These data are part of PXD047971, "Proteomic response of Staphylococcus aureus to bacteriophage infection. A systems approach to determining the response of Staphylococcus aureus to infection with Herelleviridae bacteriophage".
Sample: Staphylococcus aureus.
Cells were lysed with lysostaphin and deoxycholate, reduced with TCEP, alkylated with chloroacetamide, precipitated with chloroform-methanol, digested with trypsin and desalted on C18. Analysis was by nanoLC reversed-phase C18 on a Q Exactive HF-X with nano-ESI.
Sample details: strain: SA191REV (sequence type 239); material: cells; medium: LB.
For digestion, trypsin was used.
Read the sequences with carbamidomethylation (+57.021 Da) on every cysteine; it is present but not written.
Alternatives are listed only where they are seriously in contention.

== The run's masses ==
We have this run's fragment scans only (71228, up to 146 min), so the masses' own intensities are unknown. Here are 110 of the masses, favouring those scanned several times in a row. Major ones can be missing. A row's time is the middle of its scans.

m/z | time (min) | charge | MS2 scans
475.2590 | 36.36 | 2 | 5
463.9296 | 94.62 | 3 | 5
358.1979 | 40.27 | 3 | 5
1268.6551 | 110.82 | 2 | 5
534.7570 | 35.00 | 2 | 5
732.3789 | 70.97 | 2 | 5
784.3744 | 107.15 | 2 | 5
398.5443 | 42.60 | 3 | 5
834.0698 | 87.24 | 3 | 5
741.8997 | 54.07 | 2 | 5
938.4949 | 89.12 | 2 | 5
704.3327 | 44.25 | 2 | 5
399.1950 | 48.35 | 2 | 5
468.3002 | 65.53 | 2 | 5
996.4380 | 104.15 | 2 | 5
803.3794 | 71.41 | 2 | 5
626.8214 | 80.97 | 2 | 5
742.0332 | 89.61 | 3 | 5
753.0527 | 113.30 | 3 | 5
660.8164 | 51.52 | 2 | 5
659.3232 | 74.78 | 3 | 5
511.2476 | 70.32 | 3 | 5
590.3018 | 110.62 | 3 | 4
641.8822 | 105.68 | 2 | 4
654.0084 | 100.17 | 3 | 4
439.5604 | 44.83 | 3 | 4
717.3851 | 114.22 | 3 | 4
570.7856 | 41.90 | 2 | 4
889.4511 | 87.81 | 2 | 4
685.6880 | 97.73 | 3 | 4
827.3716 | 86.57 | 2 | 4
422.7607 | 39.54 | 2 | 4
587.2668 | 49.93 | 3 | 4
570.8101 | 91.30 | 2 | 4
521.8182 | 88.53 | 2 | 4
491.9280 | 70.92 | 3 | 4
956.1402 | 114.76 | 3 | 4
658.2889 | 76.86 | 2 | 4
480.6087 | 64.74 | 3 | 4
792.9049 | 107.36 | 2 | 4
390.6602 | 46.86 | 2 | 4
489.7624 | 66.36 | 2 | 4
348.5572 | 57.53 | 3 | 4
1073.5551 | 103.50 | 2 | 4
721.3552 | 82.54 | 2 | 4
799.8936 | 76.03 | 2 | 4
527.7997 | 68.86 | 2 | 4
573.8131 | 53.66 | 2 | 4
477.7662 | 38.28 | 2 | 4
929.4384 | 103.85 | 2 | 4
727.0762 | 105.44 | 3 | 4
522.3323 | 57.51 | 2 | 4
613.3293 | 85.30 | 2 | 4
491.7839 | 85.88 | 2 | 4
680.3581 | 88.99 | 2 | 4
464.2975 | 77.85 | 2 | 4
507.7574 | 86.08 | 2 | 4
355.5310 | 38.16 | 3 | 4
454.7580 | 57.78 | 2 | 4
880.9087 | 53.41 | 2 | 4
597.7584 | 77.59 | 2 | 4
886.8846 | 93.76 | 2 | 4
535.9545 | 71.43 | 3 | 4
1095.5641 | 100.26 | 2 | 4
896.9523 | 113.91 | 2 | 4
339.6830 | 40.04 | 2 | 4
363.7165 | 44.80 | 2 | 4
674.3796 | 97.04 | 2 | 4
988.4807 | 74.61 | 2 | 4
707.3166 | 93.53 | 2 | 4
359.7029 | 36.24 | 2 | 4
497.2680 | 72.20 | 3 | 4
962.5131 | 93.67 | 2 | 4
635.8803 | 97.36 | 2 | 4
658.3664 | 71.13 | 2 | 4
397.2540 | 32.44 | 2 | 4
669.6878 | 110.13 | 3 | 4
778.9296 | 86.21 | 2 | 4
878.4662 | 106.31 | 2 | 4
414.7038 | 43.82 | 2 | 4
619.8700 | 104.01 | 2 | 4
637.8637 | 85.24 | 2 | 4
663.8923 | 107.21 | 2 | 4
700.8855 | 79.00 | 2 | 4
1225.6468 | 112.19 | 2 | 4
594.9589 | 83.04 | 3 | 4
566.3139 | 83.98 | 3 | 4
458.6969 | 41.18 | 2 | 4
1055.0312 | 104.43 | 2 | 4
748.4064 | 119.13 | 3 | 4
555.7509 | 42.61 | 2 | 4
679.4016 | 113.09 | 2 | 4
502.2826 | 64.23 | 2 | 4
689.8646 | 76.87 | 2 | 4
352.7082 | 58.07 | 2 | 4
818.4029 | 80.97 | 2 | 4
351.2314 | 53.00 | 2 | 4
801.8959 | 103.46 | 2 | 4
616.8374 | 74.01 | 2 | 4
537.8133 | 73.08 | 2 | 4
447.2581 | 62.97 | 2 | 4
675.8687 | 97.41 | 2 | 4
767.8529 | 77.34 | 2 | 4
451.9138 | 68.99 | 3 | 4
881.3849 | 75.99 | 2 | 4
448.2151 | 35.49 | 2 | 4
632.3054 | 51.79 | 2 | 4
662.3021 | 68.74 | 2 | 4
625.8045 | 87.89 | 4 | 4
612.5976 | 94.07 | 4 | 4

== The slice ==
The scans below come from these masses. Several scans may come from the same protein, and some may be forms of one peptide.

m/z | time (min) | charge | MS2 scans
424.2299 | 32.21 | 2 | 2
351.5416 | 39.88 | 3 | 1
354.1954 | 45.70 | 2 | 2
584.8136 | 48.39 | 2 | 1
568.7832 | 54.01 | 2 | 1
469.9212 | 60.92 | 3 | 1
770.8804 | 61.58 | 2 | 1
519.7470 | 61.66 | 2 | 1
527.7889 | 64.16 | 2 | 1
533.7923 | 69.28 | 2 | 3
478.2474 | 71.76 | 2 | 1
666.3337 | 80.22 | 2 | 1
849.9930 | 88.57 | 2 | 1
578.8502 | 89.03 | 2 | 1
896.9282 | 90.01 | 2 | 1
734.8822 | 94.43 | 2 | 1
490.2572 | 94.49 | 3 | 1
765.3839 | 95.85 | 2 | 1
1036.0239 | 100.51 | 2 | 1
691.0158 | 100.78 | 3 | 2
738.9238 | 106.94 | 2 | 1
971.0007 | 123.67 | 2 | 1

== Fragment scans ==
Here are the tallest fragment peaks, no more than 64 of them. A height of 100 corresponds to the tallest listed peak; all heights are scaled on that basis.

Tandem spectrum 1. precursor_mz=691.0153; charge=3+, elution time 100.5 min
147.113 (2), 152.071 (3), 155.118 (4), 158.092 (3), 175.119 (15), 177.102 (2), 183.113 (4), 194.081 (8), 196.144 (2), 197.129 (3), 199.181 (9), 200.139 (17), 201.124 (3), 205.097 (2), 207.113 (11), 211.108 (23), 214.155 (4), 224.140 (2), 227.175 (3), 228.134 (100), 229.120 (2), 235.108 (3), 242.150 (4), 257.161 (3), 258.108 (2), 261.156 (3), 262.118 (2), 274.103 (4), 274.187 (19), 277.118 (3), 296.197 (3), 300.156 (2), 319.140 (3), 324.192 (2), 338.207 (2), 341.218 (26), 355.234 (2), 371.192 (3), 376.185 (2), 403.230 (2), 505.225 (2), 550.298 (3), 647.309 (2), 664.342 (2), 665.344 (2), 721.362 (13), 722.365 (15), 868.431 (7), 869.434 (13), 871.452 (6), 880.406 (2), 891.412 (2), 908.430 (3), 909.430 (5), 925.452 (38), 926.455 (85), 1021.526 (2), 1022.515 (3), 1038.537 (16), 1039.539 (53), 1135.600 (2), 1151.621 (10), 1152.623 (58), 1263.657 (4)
Annotation:
  228.134 b2
  211.108 b2-NH3
  200.139 a2
  274.103 int TGD
  261.156 y2
  505.225 y4
  147.113 y1
  880.406 y7
  376.185 y3
Peptide matches:
1) NIVTGDILDLHEVFEDNK - 0.90
Apparently also in the isolation window: VQLIGFGNFEVR/2 at m/z 689.88, with y1 175.119, y2 274.187, b3 341.218, y3 403.230, y4 550.298, y5 664.342, y6 721.362, y7 868.431, y8 925.452, y9 1038.537, y10 1151.621

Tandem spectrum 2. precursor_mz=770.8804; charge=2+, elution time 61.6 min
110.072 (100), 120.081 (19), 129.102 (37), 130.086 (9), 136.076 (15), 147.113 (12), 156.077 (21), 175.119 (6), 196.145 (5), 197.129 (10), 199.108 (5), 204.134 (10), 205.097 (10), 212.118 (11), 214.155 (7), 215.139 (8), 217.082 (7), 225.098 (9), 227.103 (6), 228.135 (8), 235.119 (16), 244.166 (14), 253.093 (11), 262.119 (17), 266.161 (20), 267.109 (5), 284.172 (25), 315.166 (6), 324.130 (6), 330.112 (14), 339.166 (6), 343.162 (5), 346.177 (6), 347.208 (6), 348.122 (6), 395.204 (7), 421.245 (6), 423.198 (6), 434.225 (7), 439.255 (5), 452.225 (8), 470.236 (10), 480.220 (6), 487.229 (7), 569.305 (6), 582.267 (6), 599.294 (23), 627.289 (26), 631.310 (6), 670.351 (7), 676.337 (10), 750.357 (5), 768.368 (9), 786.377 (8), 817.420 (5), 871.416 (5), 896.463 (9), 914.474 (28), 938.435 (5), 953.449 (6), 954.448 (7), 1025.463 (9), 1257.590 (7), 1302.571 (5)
Annotation:
  110.072 H immonium
  129.102 y1-H2O
  914.474 y8
  627.289 b6
  284.172 y2
  599.294 a6
  266.161 y2-H2O
  120.081 F immonium
  262.119 b3
  235.119 int HP
  147.113 y1
  253.093 int DH
  470.236 y4
  205.097 b2
  130.086 y1-NH3
  896.463 y8-H2O
  225.098 int DH-CO
  452.225 y4-H2O
  228.135 int GGL
  395.204 y3-H2O
  1257.590 b12
  954.448 b9-H2O
  670.351 y6
  569.305 y5
  324.130 int GEH
  346.177 int PFT
  423.198 int GLDH
  631.310 int PFTVGE
  343.162 int GGLD
  267.109 int EH
  817.420 y7
  871.416 b8
Peptide matches:
1) FGGLDHPFTVGEHK - 0.99

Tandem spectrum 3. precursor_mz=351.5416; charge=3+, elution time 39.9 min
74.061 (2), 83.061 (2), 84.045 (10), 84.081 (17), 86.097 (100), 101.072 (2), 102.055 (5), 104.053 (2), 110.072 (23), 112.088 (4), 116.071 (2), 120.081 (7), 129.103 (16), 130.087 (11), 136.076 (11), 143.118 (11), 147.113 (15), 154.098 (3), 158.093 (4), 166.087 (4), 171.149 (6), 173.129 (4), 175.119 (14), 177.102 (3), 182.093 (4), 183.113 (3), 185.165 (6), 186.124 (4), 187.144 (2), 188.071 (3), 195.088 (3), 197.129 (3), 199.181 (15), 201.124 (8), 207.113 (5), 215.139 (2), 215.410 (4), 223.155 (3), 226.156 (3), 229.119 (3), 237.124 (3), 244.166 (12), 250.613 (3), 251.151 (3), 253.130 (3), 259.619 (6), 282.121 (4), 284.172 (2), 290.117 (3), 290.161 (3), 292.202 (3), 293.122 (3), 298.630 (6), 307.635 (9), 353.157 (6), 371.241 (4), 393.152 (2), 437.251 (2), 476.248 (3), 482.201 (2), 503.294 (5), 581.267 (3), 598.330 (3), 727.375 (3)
Annotation: none made
Peptide matches: no reliable match

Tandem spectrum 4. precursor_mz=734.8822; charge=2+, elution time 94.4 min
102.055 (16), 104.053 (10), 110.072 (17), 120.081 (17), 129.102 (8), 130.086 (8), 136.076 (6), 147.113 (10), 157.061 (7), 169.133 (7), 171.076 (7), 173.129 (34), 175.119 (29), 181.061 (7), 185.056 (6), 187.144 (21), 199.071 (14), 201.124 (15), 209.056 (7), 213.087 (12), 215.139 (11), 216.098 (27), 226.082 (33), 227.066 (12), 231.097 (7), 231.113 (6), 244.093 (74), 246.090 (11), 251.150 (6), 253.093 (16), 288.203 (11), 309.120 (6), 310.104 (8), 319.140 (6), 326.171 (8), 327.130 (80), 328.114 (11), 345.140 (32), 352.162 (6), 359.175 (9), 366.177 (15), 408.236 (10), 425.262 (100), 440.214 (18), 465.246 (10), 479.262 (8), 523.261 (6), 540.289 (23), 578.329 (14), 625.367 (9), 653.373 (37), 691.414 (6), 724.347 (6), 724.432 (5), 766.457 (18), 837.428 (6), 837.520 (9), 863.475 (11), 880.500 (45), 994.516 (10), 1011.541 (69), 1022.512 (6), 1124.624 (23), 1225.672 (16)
Annotation:
  425.262 y3
  327.130 b3-H2O
  244.093 b2
  1011.541 y8
  880.500 y7
  653.373 y5
  226.082 b2-H2O
  345.140 b3
  175.119 y1
  216.098 a2
  540.289 y4
  1124.624 y9
  187.144 int TI-CO
  766.457 y6
  440.214 b4-H2O
  110.072 H immonium
  1225.672 y10
  253.093 int DH
  102.055 E immonium
  366.177 int IDH
  227.066 b2-NH3
  213.087 int ET-H2O
  215.139 int TI
  863.475 y7-NH3
  288.203 y2
  328.114 b3-NH3
  246.090 int MN
  994.516 y8-NH3
  408.236 y3-NH3
  104.053 M immonium
  359.175 int IMN
  479.262 int IIDH
  231.097 int ET
  523.261 y4-NH3
  251.150 int HI
Peptide matches:
1) NETIMNIIDHIR - 0.99

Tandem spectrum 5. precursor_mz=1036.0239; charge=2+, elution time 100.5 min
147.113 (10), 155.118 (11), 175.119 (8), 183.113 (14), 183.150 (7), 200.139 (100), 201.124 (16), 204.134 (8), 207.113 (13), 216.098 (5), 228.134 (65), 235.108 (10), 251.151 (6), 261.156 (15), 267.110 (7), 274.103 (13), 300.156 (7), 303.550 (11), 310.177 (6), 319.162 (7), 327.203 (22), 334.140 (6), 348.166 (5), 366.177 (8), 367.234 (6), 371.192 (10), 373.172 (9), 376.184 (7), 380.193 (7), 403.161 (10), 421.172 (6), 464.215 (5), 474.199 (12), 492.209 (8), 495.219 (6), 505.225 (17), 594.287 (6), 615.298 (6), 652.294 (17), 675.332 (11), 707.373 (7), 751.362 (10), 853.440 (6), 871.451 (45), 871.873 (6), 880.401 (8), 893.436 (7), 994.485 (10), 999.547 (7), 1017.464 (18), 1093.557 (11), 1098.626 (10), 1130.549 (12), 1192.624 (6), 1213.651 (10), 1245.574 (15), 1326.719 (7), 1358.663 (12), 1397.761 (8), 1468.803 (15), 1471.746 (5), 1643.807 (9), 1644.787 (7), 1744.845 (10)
Same neutral mass as scan 1, at another charge and at about the same time. Recurring here: that scan's b2, y1, y2, y3, y4 and y7.
Annotation:
  200.139 a2
  228.134 b2
  327.203 b3
  1017.464 y8
  652.294 y5
  505.225 y4
  201.124 int VT
  261.156 y2
  1245.574 y10
  183.113 int VT-H2O
  274.103 int TGD
  1130.549 y9
  1358.663 y11
  751.362 y6
  147.113 y1
  1744.845 y15
  373.172 int VTGD
  880.401 y7
  366.177 int DLH
  267.110 int HE
  380.193 int LHE
  376.184 y3
  495.219 int DLHE
  310.177 b3-NH3
  251.151 int LH
  1471.746 y12
Peptide matches:
1) NIVTGDILDLHEVFEDNK - 0.99

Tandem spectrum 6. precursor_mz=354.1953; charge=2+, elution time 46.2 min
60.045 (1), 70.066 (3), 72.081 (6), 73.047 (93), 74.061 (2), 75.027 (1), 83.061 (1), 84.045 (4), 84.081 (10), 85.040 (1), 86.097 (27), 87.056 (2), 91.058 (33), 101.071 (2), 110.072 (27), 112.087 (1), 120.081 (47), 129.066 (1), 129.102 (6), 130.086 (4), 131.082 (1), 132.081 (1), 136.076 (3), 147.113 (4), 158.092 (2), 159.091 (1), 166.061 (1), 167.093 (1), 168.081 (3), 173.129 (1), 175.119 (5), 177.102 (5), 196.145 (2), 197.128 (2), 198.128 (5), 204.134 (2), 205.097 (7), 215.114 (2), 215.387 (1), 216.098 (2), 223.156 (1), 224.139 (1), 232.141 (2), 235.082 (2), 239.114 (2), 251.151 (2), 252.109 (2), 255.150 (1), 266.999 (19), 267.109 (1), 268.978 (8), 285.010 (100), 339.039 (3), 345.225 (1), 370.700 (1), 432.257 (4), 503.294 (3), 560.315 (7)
Annotation:
  120.081 F immonium
  205.097 b2
  560.315 y6
  72.081 V immonium
  175.119 y1
  177.102 a2
  432.257 y4
  503.294 y5
  215.114 y2-NH3
  158.092 y1-NH3
  232.141 y2
  74.061 T immonium
  112.087 R-NH3 immonium
Peptide matches:
1) FGATVGR - 0.40
2) FGASIGR - 0.30
More than one peptide fits the precursor and some of the fragments.

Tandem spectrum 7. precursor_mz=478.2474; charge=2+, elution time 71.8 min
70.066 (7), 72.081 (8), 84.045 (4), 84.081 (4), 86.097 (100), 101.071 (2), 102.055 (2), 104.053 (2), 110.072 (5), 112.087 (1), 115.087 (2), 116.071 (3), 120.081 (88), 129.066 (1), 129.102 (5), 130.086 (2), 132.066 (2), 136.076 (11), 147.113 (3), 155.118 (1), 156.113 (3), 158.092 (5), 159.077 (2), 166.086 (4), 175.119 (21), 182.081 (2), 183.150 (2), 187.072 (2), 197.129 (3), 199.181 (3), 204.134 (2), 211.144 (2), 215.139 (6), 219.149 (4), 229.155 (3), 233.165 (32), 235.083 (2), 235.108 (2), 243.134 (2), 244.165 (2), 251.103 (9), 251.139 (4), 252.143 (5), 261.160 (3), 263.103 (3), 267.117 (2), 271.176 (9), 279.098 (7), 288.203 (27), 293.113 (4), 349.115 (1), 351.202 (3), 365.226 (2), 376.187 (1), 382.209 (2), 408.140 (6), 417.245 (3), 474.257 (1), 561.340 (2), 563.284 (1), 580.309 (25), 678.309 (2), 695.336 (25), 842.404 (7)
Annotation:
  86.097 L/I immonium
  120.081 F immonium
  233.165 a2
  288.203 y2
  695.336 y5
  580.309 y4
  175.119 y1
  136.076 Y immonium
  251.103 int DY-CO
  271.176 y2-NH3
  279.098 int DY
  842.404 y6
  215.139 int EI-CO
  408.140 int DYE
  158.092 y1-NH3
  293.113 int YE
  84.045 E-H2O immonium
  417.245 y3
  263.103 int FD
  261.160 b2
  235.108 int FD-CO
  102.055 E immonium
  243.134 int EI
  678.309 y5-NH3
  563.284 y4-NH3
  112.087 R-NH3 immonium
  376.187 b3
Peptide matches:
1) LFDYEIR - 0.99

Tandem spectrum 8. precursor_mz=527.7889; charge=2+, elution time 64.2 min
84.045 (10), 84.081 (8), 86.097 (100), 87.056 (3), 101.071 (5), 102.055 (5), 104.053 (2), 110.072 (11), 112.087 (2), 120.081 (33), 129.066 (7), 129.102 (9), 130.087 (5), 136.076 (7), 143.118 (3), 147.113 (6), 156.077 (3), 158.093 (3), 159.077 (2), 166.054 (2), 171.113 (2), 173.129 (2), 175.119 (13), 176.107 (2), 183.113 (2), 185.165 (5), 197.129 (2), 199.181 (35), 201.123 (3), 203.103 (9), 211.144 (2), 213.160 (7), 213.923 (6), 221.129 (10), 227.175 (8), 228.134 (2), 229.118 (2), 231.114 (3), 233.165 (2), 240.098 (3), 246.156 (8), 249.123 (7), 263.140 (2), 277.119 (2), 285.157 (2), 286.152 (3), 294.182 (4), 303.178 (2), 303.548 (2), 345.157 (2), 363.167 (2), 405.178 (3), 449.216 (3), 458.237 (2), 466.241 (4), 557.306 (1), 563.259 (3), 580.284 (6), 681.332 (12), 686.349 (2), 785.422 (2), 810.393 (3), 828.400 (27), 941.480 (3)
Annotation:
  86.097 L/I immonium
  199.181 a2
  120.081 F immonium
  828.400 y7
  175.119 y1
  681.332 y6
  221.129 int FT-CO
  227.175 b2
  246.156 y2
  129.066 int GA
  249.123 int FT
  136.076 Y immonium
  580.284 y5
  101.071 int GA-CO
  466.241 y4
  941.480 y8
  158.093 y1-NH3
  449.216 y4-NH3
  810.393 y7-H2O
  563.259 y5-NH3
  286.152 y3-NH3
  231.114 int FT-H2O
  87.056 N immonium
  303.178 y3
  112.087 R-NH3 immonium
  345.157 int FTN-H2O
  363.167 int FTN
Peptide matches:
1) IIFTNYGAR - 0.99

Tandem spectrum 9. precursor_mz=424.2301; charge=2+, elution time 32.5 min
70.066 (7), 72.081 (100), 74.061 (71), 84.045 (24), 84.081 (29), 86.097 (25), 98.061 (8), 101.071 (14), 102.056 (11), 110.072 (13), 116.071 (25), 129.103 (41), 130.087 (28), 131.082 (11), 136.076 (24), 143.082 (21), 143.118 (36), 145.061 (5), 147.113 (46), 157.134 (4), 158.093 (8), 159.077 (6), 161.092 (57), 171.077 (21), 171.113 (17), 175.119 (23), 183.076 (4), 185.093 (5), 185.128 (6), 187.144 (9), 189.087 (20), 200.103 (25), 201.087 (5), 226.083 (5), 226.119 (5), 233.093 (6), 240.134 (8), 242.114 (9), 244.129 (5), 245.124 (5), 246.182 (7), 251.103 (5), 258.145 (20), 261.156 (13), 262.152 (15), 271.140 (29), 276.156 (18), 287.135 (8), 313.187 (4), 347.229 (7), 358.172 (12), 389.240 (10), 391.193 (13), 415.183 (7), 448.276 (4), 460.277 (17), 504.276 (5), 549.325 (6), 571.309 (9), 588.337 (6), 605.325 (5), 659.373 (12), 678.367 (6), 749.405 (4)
Annotation:
  74.061 a1
  161.092 a2
  147.113 y1
  129.103 y1-H2O
  271.140 int AQA
  84.081 K-NH3 immonium
  130.087 y1-NH3
  86.097 L/I immonium
  84.045 E-H2O immonium
  171.077 b2-H2O
  189.087 b2
  258.145 y2-H2O
  276.156 y2
  460.277 y4
  101.071 Q immonium
  358.172 int SAQA
  659.373 y6
  102.056 E immonium
  389.240 y3
  242.114 b3-H2O
  571.309 y5-NH3
  287.135 int SAQ
  588.337 y5
  313.187 int QAI
Peptide matches:
1) TSAQAIEK - 0.99

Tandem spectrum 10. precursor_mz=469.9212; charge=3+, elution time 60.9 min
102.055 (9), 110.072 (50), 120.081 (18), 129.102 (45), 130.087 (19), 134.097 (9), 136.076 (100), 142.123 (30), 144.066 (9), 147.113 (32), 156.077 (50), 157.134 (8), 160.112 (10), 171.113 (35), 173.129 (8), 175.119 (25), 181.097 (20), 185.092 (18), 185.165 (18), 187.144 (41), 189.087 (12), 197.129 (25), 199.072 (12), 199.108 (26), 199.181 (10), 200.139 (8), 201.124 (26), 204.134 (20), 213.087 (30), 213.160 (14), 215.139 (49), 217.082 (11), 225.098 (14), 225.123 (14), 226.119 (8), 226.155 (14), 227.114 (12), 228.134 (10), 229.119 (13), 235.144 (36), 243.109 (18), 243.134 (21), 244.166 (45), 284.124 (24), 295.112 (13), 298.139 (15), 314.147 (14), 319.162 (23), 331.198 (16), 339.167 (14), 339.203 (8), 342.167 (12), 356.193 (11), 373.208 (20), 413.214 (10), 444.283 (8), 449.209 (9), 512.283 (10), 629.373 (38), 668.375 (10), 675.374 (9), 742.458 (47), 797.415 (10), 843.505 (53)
Annotation:
  110.072 H immonium
  215.139 b2
  244.166 y2
  129.102 y1-H2O
  187.144 a2
  147.113 y1
  197.129 b2-H2O
  284.124 int PDA
  130.087 y1-NH3
  331.198 y3
  226.155 y2-H2O
  668.375 y6
  797.415 y7
  102.055 E immonium
  444.283 y4
Peptide matches:
1) ITPDALESHISPK - 0.99

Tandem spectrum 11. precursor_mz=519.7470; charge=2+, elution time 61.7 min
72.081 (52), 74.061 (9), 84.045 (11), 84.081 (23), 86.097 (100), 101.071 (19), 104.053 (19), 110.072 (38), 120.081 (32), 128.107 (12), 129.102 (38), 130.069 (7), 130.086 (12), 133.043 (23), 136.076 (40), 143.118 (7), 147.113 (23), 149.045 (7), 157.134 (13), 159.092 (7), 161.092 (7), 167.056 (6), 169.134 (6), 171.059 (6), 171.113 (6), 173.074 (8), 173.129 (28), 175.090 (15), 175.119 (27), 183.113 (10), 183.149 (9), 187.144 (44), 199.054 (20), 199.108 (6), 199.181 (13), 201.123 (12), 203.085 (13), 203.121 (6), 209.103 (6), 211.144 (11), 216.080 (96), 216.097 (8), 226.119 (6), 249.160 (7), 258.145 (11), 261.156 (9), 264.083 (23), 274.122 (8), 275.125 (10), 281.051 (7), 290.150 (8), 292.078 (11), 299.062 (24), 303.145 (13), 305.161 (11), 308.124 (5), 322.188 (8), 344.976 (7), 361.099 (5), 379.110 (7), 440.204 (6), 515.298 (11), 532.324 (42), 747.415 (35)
Annotation:
  86.097 L/I immonium
  532.324 y4
  747.415 y6
  120.081 F immonium
  175.119 y1
  133.043 a1
  264.083 a2
  101.071 Q immonium
  104.053 M immonium
  515.298 y4-NH3
  305.161 y2-NH3
  292.078 b2
  84.045 Q-NH3 immonium
  322.188 y2
  379.110 b3
  361.099 b3-H2O
Peptide matches:
1) CMSQPLFR - 0.99

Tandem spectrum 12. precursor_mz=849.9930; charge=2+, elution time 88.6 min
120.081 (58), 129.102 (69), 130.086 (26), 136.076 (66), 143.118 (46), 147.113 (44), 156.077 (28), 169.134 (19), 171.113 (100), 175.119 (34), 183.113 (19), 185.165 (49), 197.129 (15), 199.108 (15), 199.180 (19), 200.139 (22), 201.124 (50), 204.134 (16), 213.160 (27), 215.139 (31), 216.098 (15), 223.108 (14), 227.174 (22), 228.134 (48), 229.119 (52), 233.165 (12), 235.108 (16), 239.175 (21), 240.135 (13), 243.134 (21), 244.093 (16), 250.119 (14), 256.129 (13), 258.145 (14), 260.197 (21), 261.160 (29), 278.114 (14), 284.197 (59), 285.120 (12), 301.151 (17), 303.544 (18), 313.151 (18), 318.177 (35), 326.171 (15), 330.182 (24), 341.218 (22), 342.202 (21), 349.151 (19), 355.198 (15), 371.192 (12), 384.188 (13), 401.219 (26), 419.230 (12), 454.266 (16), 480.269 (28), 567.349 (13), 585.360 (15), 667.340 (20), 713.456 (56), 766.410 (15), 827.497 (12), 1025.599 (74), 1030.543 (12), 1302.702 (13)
Annotation:
  171.113 b2
  1025.599 y10
  129.102 y1-H2O
  136.076 Y immonium
  284.197 b3
  713.456 y7
  143.118 a2
  147.113 y1
  130.086 y1-NH3
  341.218 int LLN
  260.197 y2
  313.151 int PTN
  454.266 int PTGVV
  355.198 int PTGV
  258.145 int TGV
  256.129 int PTG
  567.349 int PTGVVL
  1302.702 y12
  240.135 int TGV-H2O
  827.497 y8
Peptide matches:
1) AVLLNYPTNPTGVVLK - 0.99

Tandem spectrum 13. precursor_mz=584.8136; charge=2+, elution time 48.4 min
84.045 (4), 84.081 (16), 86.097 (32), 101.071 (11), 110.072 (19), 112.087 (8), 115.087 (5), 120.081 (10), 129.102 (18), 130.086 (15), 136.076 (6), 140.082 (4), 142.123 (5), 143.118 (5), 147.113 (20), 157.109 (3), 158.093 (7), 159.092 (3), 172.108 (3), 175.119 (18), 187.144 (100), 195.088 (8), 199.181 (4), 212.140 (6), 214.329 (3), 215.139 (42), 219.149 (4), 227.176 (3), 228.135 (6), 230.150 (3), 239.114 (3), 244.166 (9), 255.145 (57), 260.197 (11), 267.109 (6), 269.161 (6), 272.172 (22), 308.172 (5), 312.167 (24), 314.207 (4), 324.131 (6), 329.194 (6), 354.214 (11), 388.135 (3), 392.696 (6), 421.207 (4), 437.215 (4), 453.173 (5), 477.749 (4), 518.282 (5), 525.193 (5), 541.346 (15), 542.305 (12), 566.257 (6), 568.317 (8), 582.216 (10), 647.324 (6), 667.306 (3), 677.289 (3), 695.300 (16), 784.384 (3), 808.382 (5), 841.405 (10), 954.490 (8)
Annotation:
  187.144 a2
  215.139 b2
  86.097 L/I immonium
  147.113 y1
  110.072 H immonium
  129.102 y1-H2O
  84.081 K-NH3 immonium
  130.086 y1-NH3
  260.197 y2
  841.405 y7
  954.490 y8
  195.088 int GH
  392.696 y6^2+
  324.131 int GHE
  647.324 y5
  267.109 int HE
  308.172 int LGH
  453.173 int GHEE
  525.193 int HEEE
  518.282 y4
  84.045 E-H2O immonium
  437.215 int LGHE
  421.207 y7^2+
  199.181 int IL-CO
  477.749 y8^2+
  227.176 int IL
  784.384 y6
  239.114 int HE-CO
  388.135 int EEE
Peptide matches:
1) TILGHEEEIK - 0.99

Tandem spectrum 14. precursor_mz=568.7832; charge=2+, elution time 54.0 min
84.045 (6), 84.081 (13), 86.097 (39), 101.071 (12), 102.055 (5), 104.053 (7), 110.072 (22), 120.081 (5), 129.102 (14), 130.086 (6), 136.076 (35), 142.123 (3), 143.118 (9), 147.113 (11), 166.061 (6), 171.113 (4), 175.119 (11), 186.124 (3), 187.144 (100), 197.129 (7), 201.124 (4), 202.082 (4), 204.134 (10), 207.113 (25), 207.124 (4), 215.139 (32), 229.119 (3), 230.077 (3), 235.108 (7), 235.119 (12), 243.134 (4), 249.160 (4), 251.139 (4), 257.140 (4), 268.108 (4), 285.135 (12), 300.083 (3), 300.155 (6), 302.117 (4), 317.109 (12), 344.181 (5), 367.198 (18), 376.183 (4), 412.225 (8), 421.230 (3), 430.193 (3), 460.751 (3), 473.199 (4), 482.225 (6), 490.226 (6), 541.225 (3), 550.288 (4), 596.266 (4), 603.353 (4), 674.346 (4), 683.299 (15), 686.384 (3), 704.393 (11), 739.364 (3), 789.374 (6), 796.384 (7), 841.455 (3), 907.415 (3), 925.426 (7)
Annotation:
  86.097 L/I immonium
  136.076 Y immonium
  207.113 a2
  129.102 y1-H2O
  84.081 K-NH3 immonium
  147.113 y1
  235.108 b2
  130.086 y1-NH3
  300.155 int IDA
  789.374 y7
  490.226 y4
  674.346 y6
  376.183 y3
  473.199 y4-NH3
Peptide matches:
1) AYIDAINNDK - 0.99

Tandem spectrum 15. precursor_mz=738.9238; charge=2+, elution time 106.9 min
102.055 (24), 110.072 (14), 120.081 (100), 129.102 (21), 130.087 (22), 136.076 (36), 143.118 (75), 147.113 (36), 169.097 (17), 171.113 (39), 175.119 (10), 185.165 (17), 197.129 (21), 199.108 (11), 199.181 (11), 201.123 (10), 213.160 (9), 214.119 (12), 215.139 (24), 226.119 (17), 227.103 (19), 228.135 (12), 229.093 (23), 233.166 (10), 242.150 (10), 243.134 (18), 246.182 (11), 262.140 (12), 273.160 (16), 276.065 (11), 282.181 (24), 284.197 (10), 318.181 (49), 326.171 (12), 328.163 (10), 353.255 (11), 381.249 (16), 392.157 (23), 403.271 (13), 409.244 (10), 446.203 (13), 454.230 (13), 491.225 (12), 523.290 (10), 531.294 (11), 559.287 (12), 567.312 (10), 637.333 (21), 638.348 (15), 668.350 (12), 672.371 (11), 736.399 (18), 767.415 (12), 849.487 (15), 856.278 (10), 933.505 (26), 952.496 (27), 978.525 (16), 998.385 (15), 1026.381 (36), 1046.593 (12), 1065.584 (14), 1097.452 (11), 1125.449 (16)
Annotation:
  120.081 F immonium
  143.118 a2
  318.181 b3
  171.113 b2
  147.113 y1
  136.076 Y immonium
  933.505 y8
  130.087 y1-NH3
  129.102 y1-H2O
  381.249 int LLGP
  446.203 int GPQY
  1046.593 y9
  262.140 y2
  284.197 int LLG
Peptide matches:
1) IGFLLGPQYLIDK - 0.99

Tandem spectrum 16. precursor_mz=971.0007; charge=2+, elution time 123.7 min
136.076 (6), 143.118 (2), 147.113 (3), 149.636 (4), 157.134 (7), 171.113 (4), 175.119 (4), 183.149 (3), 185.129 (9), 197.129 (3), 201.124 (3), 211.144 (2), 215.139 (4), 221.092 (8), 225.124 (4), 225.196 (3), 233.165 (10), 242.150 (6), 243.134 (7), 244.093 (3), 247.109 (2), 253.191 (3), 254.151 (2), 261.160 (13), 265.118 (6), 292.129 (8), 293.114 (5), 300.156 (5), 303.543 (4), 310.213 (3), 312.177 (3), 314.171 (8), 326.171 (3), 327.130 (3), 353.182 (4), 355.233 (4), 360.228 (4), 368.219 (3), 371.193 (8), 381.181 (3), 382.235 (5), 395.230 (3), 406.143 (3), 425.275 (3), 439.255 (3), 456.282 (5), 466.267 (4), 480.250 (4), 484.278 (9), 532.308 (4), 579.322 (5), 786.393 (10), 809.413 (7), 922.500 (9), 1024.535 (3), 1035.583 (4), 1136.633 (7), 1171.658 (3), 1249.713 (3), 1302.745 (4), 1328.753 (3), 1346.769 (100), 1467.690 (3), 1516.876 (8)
Annotation:
  922.500 y8
  221.092 b2
  292.129 b3
  809.413 y7
  136.076 Y immonium
  480.250 y4
  381.181 y3
  147.113 y1
  1171.658 y11-CH4SO
Peptide matches:
1) YGAVDTVIEAIDTIVM(+15.99)SK - 0.90

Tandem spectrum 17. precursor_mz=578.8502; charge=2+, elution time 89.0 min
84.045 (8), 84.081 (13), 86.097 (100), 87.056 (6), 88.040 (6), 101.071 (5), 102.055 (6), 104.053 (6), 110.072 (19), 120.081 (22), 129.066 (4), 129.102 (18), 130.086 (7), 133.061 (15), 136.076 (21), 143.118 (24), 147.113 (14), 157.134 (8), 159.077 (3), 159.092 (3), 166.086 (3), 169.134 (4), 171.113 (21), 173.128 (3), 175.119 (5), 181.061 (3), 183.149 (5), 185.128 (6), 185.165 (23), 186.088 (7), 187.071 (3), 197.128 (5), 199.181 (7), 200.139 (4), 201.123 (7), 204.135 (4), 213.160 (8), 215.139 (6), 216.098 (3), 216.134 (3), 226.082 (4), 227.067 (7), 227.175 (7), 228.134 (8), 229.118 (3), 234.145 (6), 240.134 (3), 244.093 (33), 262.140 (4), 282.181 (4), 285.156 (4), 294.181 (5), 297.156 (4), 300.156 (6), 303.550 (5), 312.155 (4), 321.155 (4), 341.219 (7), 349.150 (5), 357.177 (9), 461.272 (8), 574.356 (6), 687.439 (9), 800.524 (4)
Annotation:
  86.097 L/I immonium
  244.093 b2
  129.102 y1-H2O
  147.113 y1
  84.081 K-NH3 immonium
  687.439 y7
  357.177 b3
  461.272 y5
  84.045 Q-NH3 immonium
  228.134 int IGG
  130.086 y1-NH3
  227.067 b2-NH3
  341.219 int LIGG
  234.145 y2
  574.356 y6
  88.040 a1
  101.071 Q immonium
  226.082 b2-H2O
  800.524 y8
  216.098 a2
  216.134 y2-H2O
Peptide matches:
1) DQLILIGGLSK - 0.95

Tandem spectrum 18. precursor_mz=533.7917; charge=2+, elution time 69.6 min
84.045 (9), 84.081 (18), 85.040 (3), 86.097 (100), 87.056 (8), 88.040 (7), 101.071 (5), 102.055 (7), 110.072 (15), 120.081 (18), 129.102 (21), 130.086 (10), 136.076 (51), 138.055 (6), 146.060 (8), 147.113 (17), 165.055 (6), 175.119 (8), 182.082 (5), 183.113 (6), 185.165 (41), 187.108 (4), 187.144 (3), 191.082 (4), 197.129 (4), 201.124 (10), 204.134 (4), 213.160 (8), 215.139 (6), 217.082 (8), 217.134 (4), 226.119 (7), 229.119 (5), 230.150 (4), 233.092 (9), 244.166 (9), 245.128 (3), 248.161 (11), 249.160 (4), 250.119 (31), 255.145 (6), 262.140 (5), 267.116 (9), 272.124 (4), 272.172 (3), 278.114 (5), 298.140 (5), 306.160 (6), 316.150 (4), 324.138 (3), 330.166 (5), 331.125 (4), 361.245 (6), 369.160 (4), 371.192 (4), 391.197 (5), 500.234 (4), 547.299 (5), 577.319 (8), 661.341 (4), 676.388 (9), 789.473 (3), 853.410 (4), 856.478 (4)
Annotation:
  86.097 L/I immonium
  136.076 Y immonium
  185.165 int LV-CO
  250.119 a2
  129.102 y1-H2O
  84.081 K-NH3 immonium
  147.113 y1
  248.161 y2
  130.086 y1-NH3
  676.388 y6
  84.045 E-H2O immonium
  213.160 int LV
  577.319 y5
  87.056 a1
  217.082 int SE
  102.055 E immonium
  361.245 y3
  215.139 int LT
  298.140 int VSE-H2O
  278.114 b2
  330.166 int SEL
  391.197 b3
  197.129 int LT-H2O
  187.108 int VS
  230.150 y2-H2O
  316.150 int VSE
  187.144 int LT-CO
  789.473 y7
Peptide matches:
1) NYLVSELTK - 0.99

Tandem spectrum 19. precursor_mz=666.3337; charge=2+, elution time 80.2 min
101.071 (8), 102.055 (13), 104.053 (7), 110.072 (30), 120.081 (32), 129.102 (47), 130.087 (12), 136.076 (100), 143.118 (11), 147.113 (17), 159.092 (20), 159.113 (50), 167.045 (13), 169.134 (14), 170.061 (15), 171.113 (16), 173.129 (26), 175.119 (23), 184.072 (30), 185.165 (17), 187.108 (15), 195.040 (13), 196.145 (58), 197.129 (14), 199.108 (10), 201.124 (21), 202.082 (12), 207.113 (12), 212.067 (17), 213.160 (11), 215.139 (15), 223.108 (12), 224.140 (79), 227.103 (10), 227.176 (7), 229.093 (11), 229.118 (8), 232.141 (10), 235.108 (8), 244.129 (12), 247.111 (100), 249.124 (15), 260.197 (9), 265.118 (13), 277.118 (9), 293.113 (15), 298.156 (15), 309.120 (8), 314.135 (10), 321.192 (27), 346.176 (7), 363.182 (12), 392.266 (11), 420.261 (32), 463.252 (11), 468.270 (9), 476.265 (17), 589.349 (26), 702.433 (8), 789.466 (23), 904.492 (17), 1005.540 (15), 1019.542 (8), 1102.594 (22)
Annotation:
  136.076 Y immonium
  129.102 y1-H2O
  173.129 a2
  201.124 b2
  147.113 y1
  102.055 E immonium
  130.087 y1-NH3
  260.197 y2
  104.053 M immonium
  346.176 b3-H2O
Peptide matches:
1) ISYAYEMDVLK - 0.90

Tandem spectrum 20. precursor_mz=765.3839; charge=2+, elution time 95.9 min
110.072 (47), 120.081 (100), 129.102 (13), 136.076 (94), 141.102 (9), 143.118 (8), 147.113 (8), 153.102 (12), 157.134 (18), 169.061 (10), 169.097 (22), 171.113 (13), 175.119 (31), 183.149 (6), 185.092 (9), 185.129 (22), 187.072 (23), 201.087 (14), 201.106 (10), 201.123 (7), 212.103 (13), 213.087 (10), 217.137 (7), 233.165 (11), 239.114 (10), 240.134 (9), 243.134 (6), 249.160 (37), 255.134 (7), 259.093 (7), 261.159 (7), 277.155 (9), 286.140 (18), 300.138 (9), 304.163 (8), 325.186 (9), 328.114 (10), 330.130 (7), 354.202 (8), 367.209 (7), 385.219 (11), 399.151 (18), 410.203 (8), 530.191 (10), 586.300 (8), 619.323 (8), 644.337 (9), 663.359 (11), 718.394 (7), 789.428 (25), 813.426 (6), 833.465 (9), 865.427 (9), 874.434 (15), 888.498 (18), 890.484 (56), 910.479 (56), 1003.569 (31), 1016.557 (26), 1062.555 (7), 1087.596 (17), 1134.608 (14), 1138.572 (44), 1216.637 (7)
Annotation:
  120.081 F immonium
  136.076 Y immonium
  910.479 y7
  1138.572 y9
  249.160 a2
  175.119 y1
  325.186 int PNL
  277.155 b2
  586.300 y4
  813.426 y6
Peptide matches:
1) YLDPMPNLYFTR - 0.90

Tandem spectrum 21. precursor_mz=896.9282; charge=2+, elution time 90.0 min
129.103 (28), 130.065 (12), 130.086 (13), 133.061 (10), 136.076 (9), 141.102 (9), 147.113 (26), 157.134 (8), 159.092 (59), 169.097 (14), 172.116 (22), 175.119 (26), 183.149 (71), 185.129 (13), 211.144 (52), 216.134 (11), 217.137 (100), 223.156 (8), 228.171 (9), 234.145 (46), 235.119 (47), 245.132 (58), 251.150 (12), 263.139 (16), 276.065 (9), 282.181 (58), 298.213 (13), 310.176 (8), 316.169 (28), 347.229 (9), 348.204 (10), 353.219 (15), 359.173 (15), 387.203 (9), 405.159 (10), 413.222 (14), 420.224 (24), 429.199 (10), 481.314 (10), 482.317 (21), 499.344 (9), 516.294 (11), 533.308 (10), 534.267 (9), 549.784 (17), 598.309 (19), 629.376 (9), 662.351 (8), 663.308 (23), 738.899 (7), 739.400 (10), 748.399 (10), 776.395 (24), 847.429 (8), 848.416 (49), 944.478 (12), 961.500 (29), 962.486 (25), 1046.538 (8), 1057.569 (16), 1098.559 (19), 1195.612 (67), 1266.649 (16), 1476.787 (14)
Annotation:
  234.145 y2
  129.103 y1-H2O
  147.113 y1
  130.086 y1-NH3
  216.134 y2-H2O
  347.229 y3
  276.065 b2
  1046.538 y10
Peptide matches:
1) DCPFNIEGGDELVLSK - 0.65
Apparently also in the isolation window: MLAPIAPHIGEELWSK/2 at m/z 896.48, with b2 245.132, b3 316.169, b4 413.222, y3 420.224, y4 533.308, y5 662.351, y7 848.416, y8 961.500, y9 1098.559, y10 1195.612, y11 1266.649, y13 1476.787

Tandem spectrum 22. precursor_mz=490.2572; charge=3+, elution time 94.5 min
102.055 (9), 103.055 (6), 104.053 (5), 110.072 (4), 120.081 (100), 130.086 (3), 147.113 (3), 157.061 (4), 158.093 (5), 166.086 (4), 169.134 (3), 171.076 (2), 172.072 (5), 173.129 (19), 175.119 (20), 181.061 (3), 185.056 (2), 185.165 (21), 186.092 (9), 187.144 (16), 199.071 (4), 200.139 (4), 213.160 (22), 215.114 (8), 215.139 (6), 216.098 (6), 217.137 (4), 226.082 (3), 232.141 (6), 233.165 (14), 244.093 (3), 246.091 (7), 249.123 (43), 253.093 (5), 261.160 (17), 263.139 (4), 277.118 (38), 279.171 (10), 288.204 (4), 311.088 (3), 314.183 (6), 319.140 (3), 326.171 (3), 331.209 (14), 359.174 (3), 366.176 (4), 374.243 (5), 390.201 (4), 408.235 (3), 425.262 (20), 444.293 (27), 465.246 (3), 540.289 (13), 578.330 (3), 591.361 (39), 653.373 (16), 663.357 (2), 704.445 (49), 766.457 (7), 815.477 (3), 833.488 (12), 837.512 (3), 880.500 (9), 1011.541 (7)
Same neutral mass as scan 4, at another charge and at about the same time. Recurring here: scan 4's y1, y2, y3, y4, y5, y6, y7 and y8.
Annotation:
  425.262 y3
  175.119 y1
  653.373 y5
  540.289 y4
  102.055 E immonium
  880.500 y7
  1011.541 y8
  766.457 y6
  216.098 a2
  158.093 y1-NH3
  104.053 M immonium
  110.072 H immonium
  288.204 y2
  226.082 b2-H2O
  244.093 b2
  408.235 y3-NH3
Peptide matches:
1) NETIMNIIDHIR - 0.99
Apparently also in the isolation window: FELFIVGR/2 at m/z 490.78, with y2 232.141, b2 277.118, y3 331.209, b3 390.201, y4 444.293, y5 591.361, y6 704.445, y7 833.488

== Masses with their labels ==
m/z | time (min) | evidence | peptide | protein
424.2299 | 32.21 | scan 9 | TSAQAIEK | arcA
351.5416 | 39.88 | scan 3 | unlabelled | -
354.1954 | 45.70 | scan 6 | FGATVGR (only a guess) | -
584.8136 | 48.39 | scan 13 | TILGHEEEIK | arcA
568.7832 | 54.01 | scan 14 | AYIDAINNDK | patA
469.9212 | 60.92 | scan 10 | ITPDALESHISPK | patA
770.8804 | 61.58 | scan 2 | FGGLDHPFTVGEHK | Galactose mutarotase (A0A6B5PH25)
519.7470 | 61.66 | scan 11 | CMSQPLFR | arcA
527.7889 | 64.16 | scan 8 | IIFTNYGAR | Galactose mutarotase (A0A6B5PH25)
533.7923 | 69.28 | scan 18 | NYLVSELTK | patA
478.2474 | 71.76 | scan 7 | LFDYEIR | Galactose mutarotase (A0A6B5PH25)
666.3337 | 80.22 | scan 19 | ISYAYEMDVLK | patA
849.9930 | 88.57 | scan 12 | AVLLNYPTNPTGVVLK | patA
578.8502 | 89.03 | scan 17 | DQLILIGGLSK | patA
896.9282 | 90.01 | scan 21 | DCPFNIEGGDELVLSK (uncertain) | arcA, if the peptide is right
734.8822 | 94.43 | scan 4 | NETIMNIIDHIR | tarI2
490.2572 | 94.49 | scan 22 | NETIMNIIDHIR | tarI2
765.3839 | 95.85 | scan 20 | YLDPMPNLYFTR | arcA
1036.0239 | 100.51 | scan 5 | NIVTGDILDLHEVFEDNK | Galactose mutarotase (A0A6B5PH25)
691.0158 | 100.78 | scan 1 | NIVTGDILDLHEVFEDNK | Galactose mutarotase (A0A6B5PH25)
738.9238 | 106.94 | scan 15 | IGFLLGPQYLIDK | patA
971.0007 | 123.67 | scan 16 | YGAVDTVIEAIDTIVM(+15.99)SK | tarI2

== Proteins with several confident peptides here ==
- Scans 1, 2, 5, 7 and 8: 4 peptides of Galactose mutarotase (GF572_03105, A0A6B5PH25). These scans cover residues 24-32, 107-113, 202-219 and 240-253 of its 339 residues.
- Scans 4, 16 and 22: 2 peptides of Ribitol-5-phosphate cytidylyltransferase 2 (tarI2, P65176). These scans cover residues 85-96 and 132-149 of its 238 residues.
- Scans 9, 11, 13 and 20: 4 peptides of Arginine deiminase (arcA, P63553). These scans cover residues 98-107, 149-160, 235-242 and 401-408 of its 411 residues. Scan 21 may belong here too.
- Scans 10, 12, 14, 15, 17, 18 and 19: 7 peptides of Aminotransferase (patA, A0A2Y1JKM1). These scans cover residues 49-58, 148-160, 163-178, 222-232, 241-253, 296-304 and 361-371 of its 384 residues.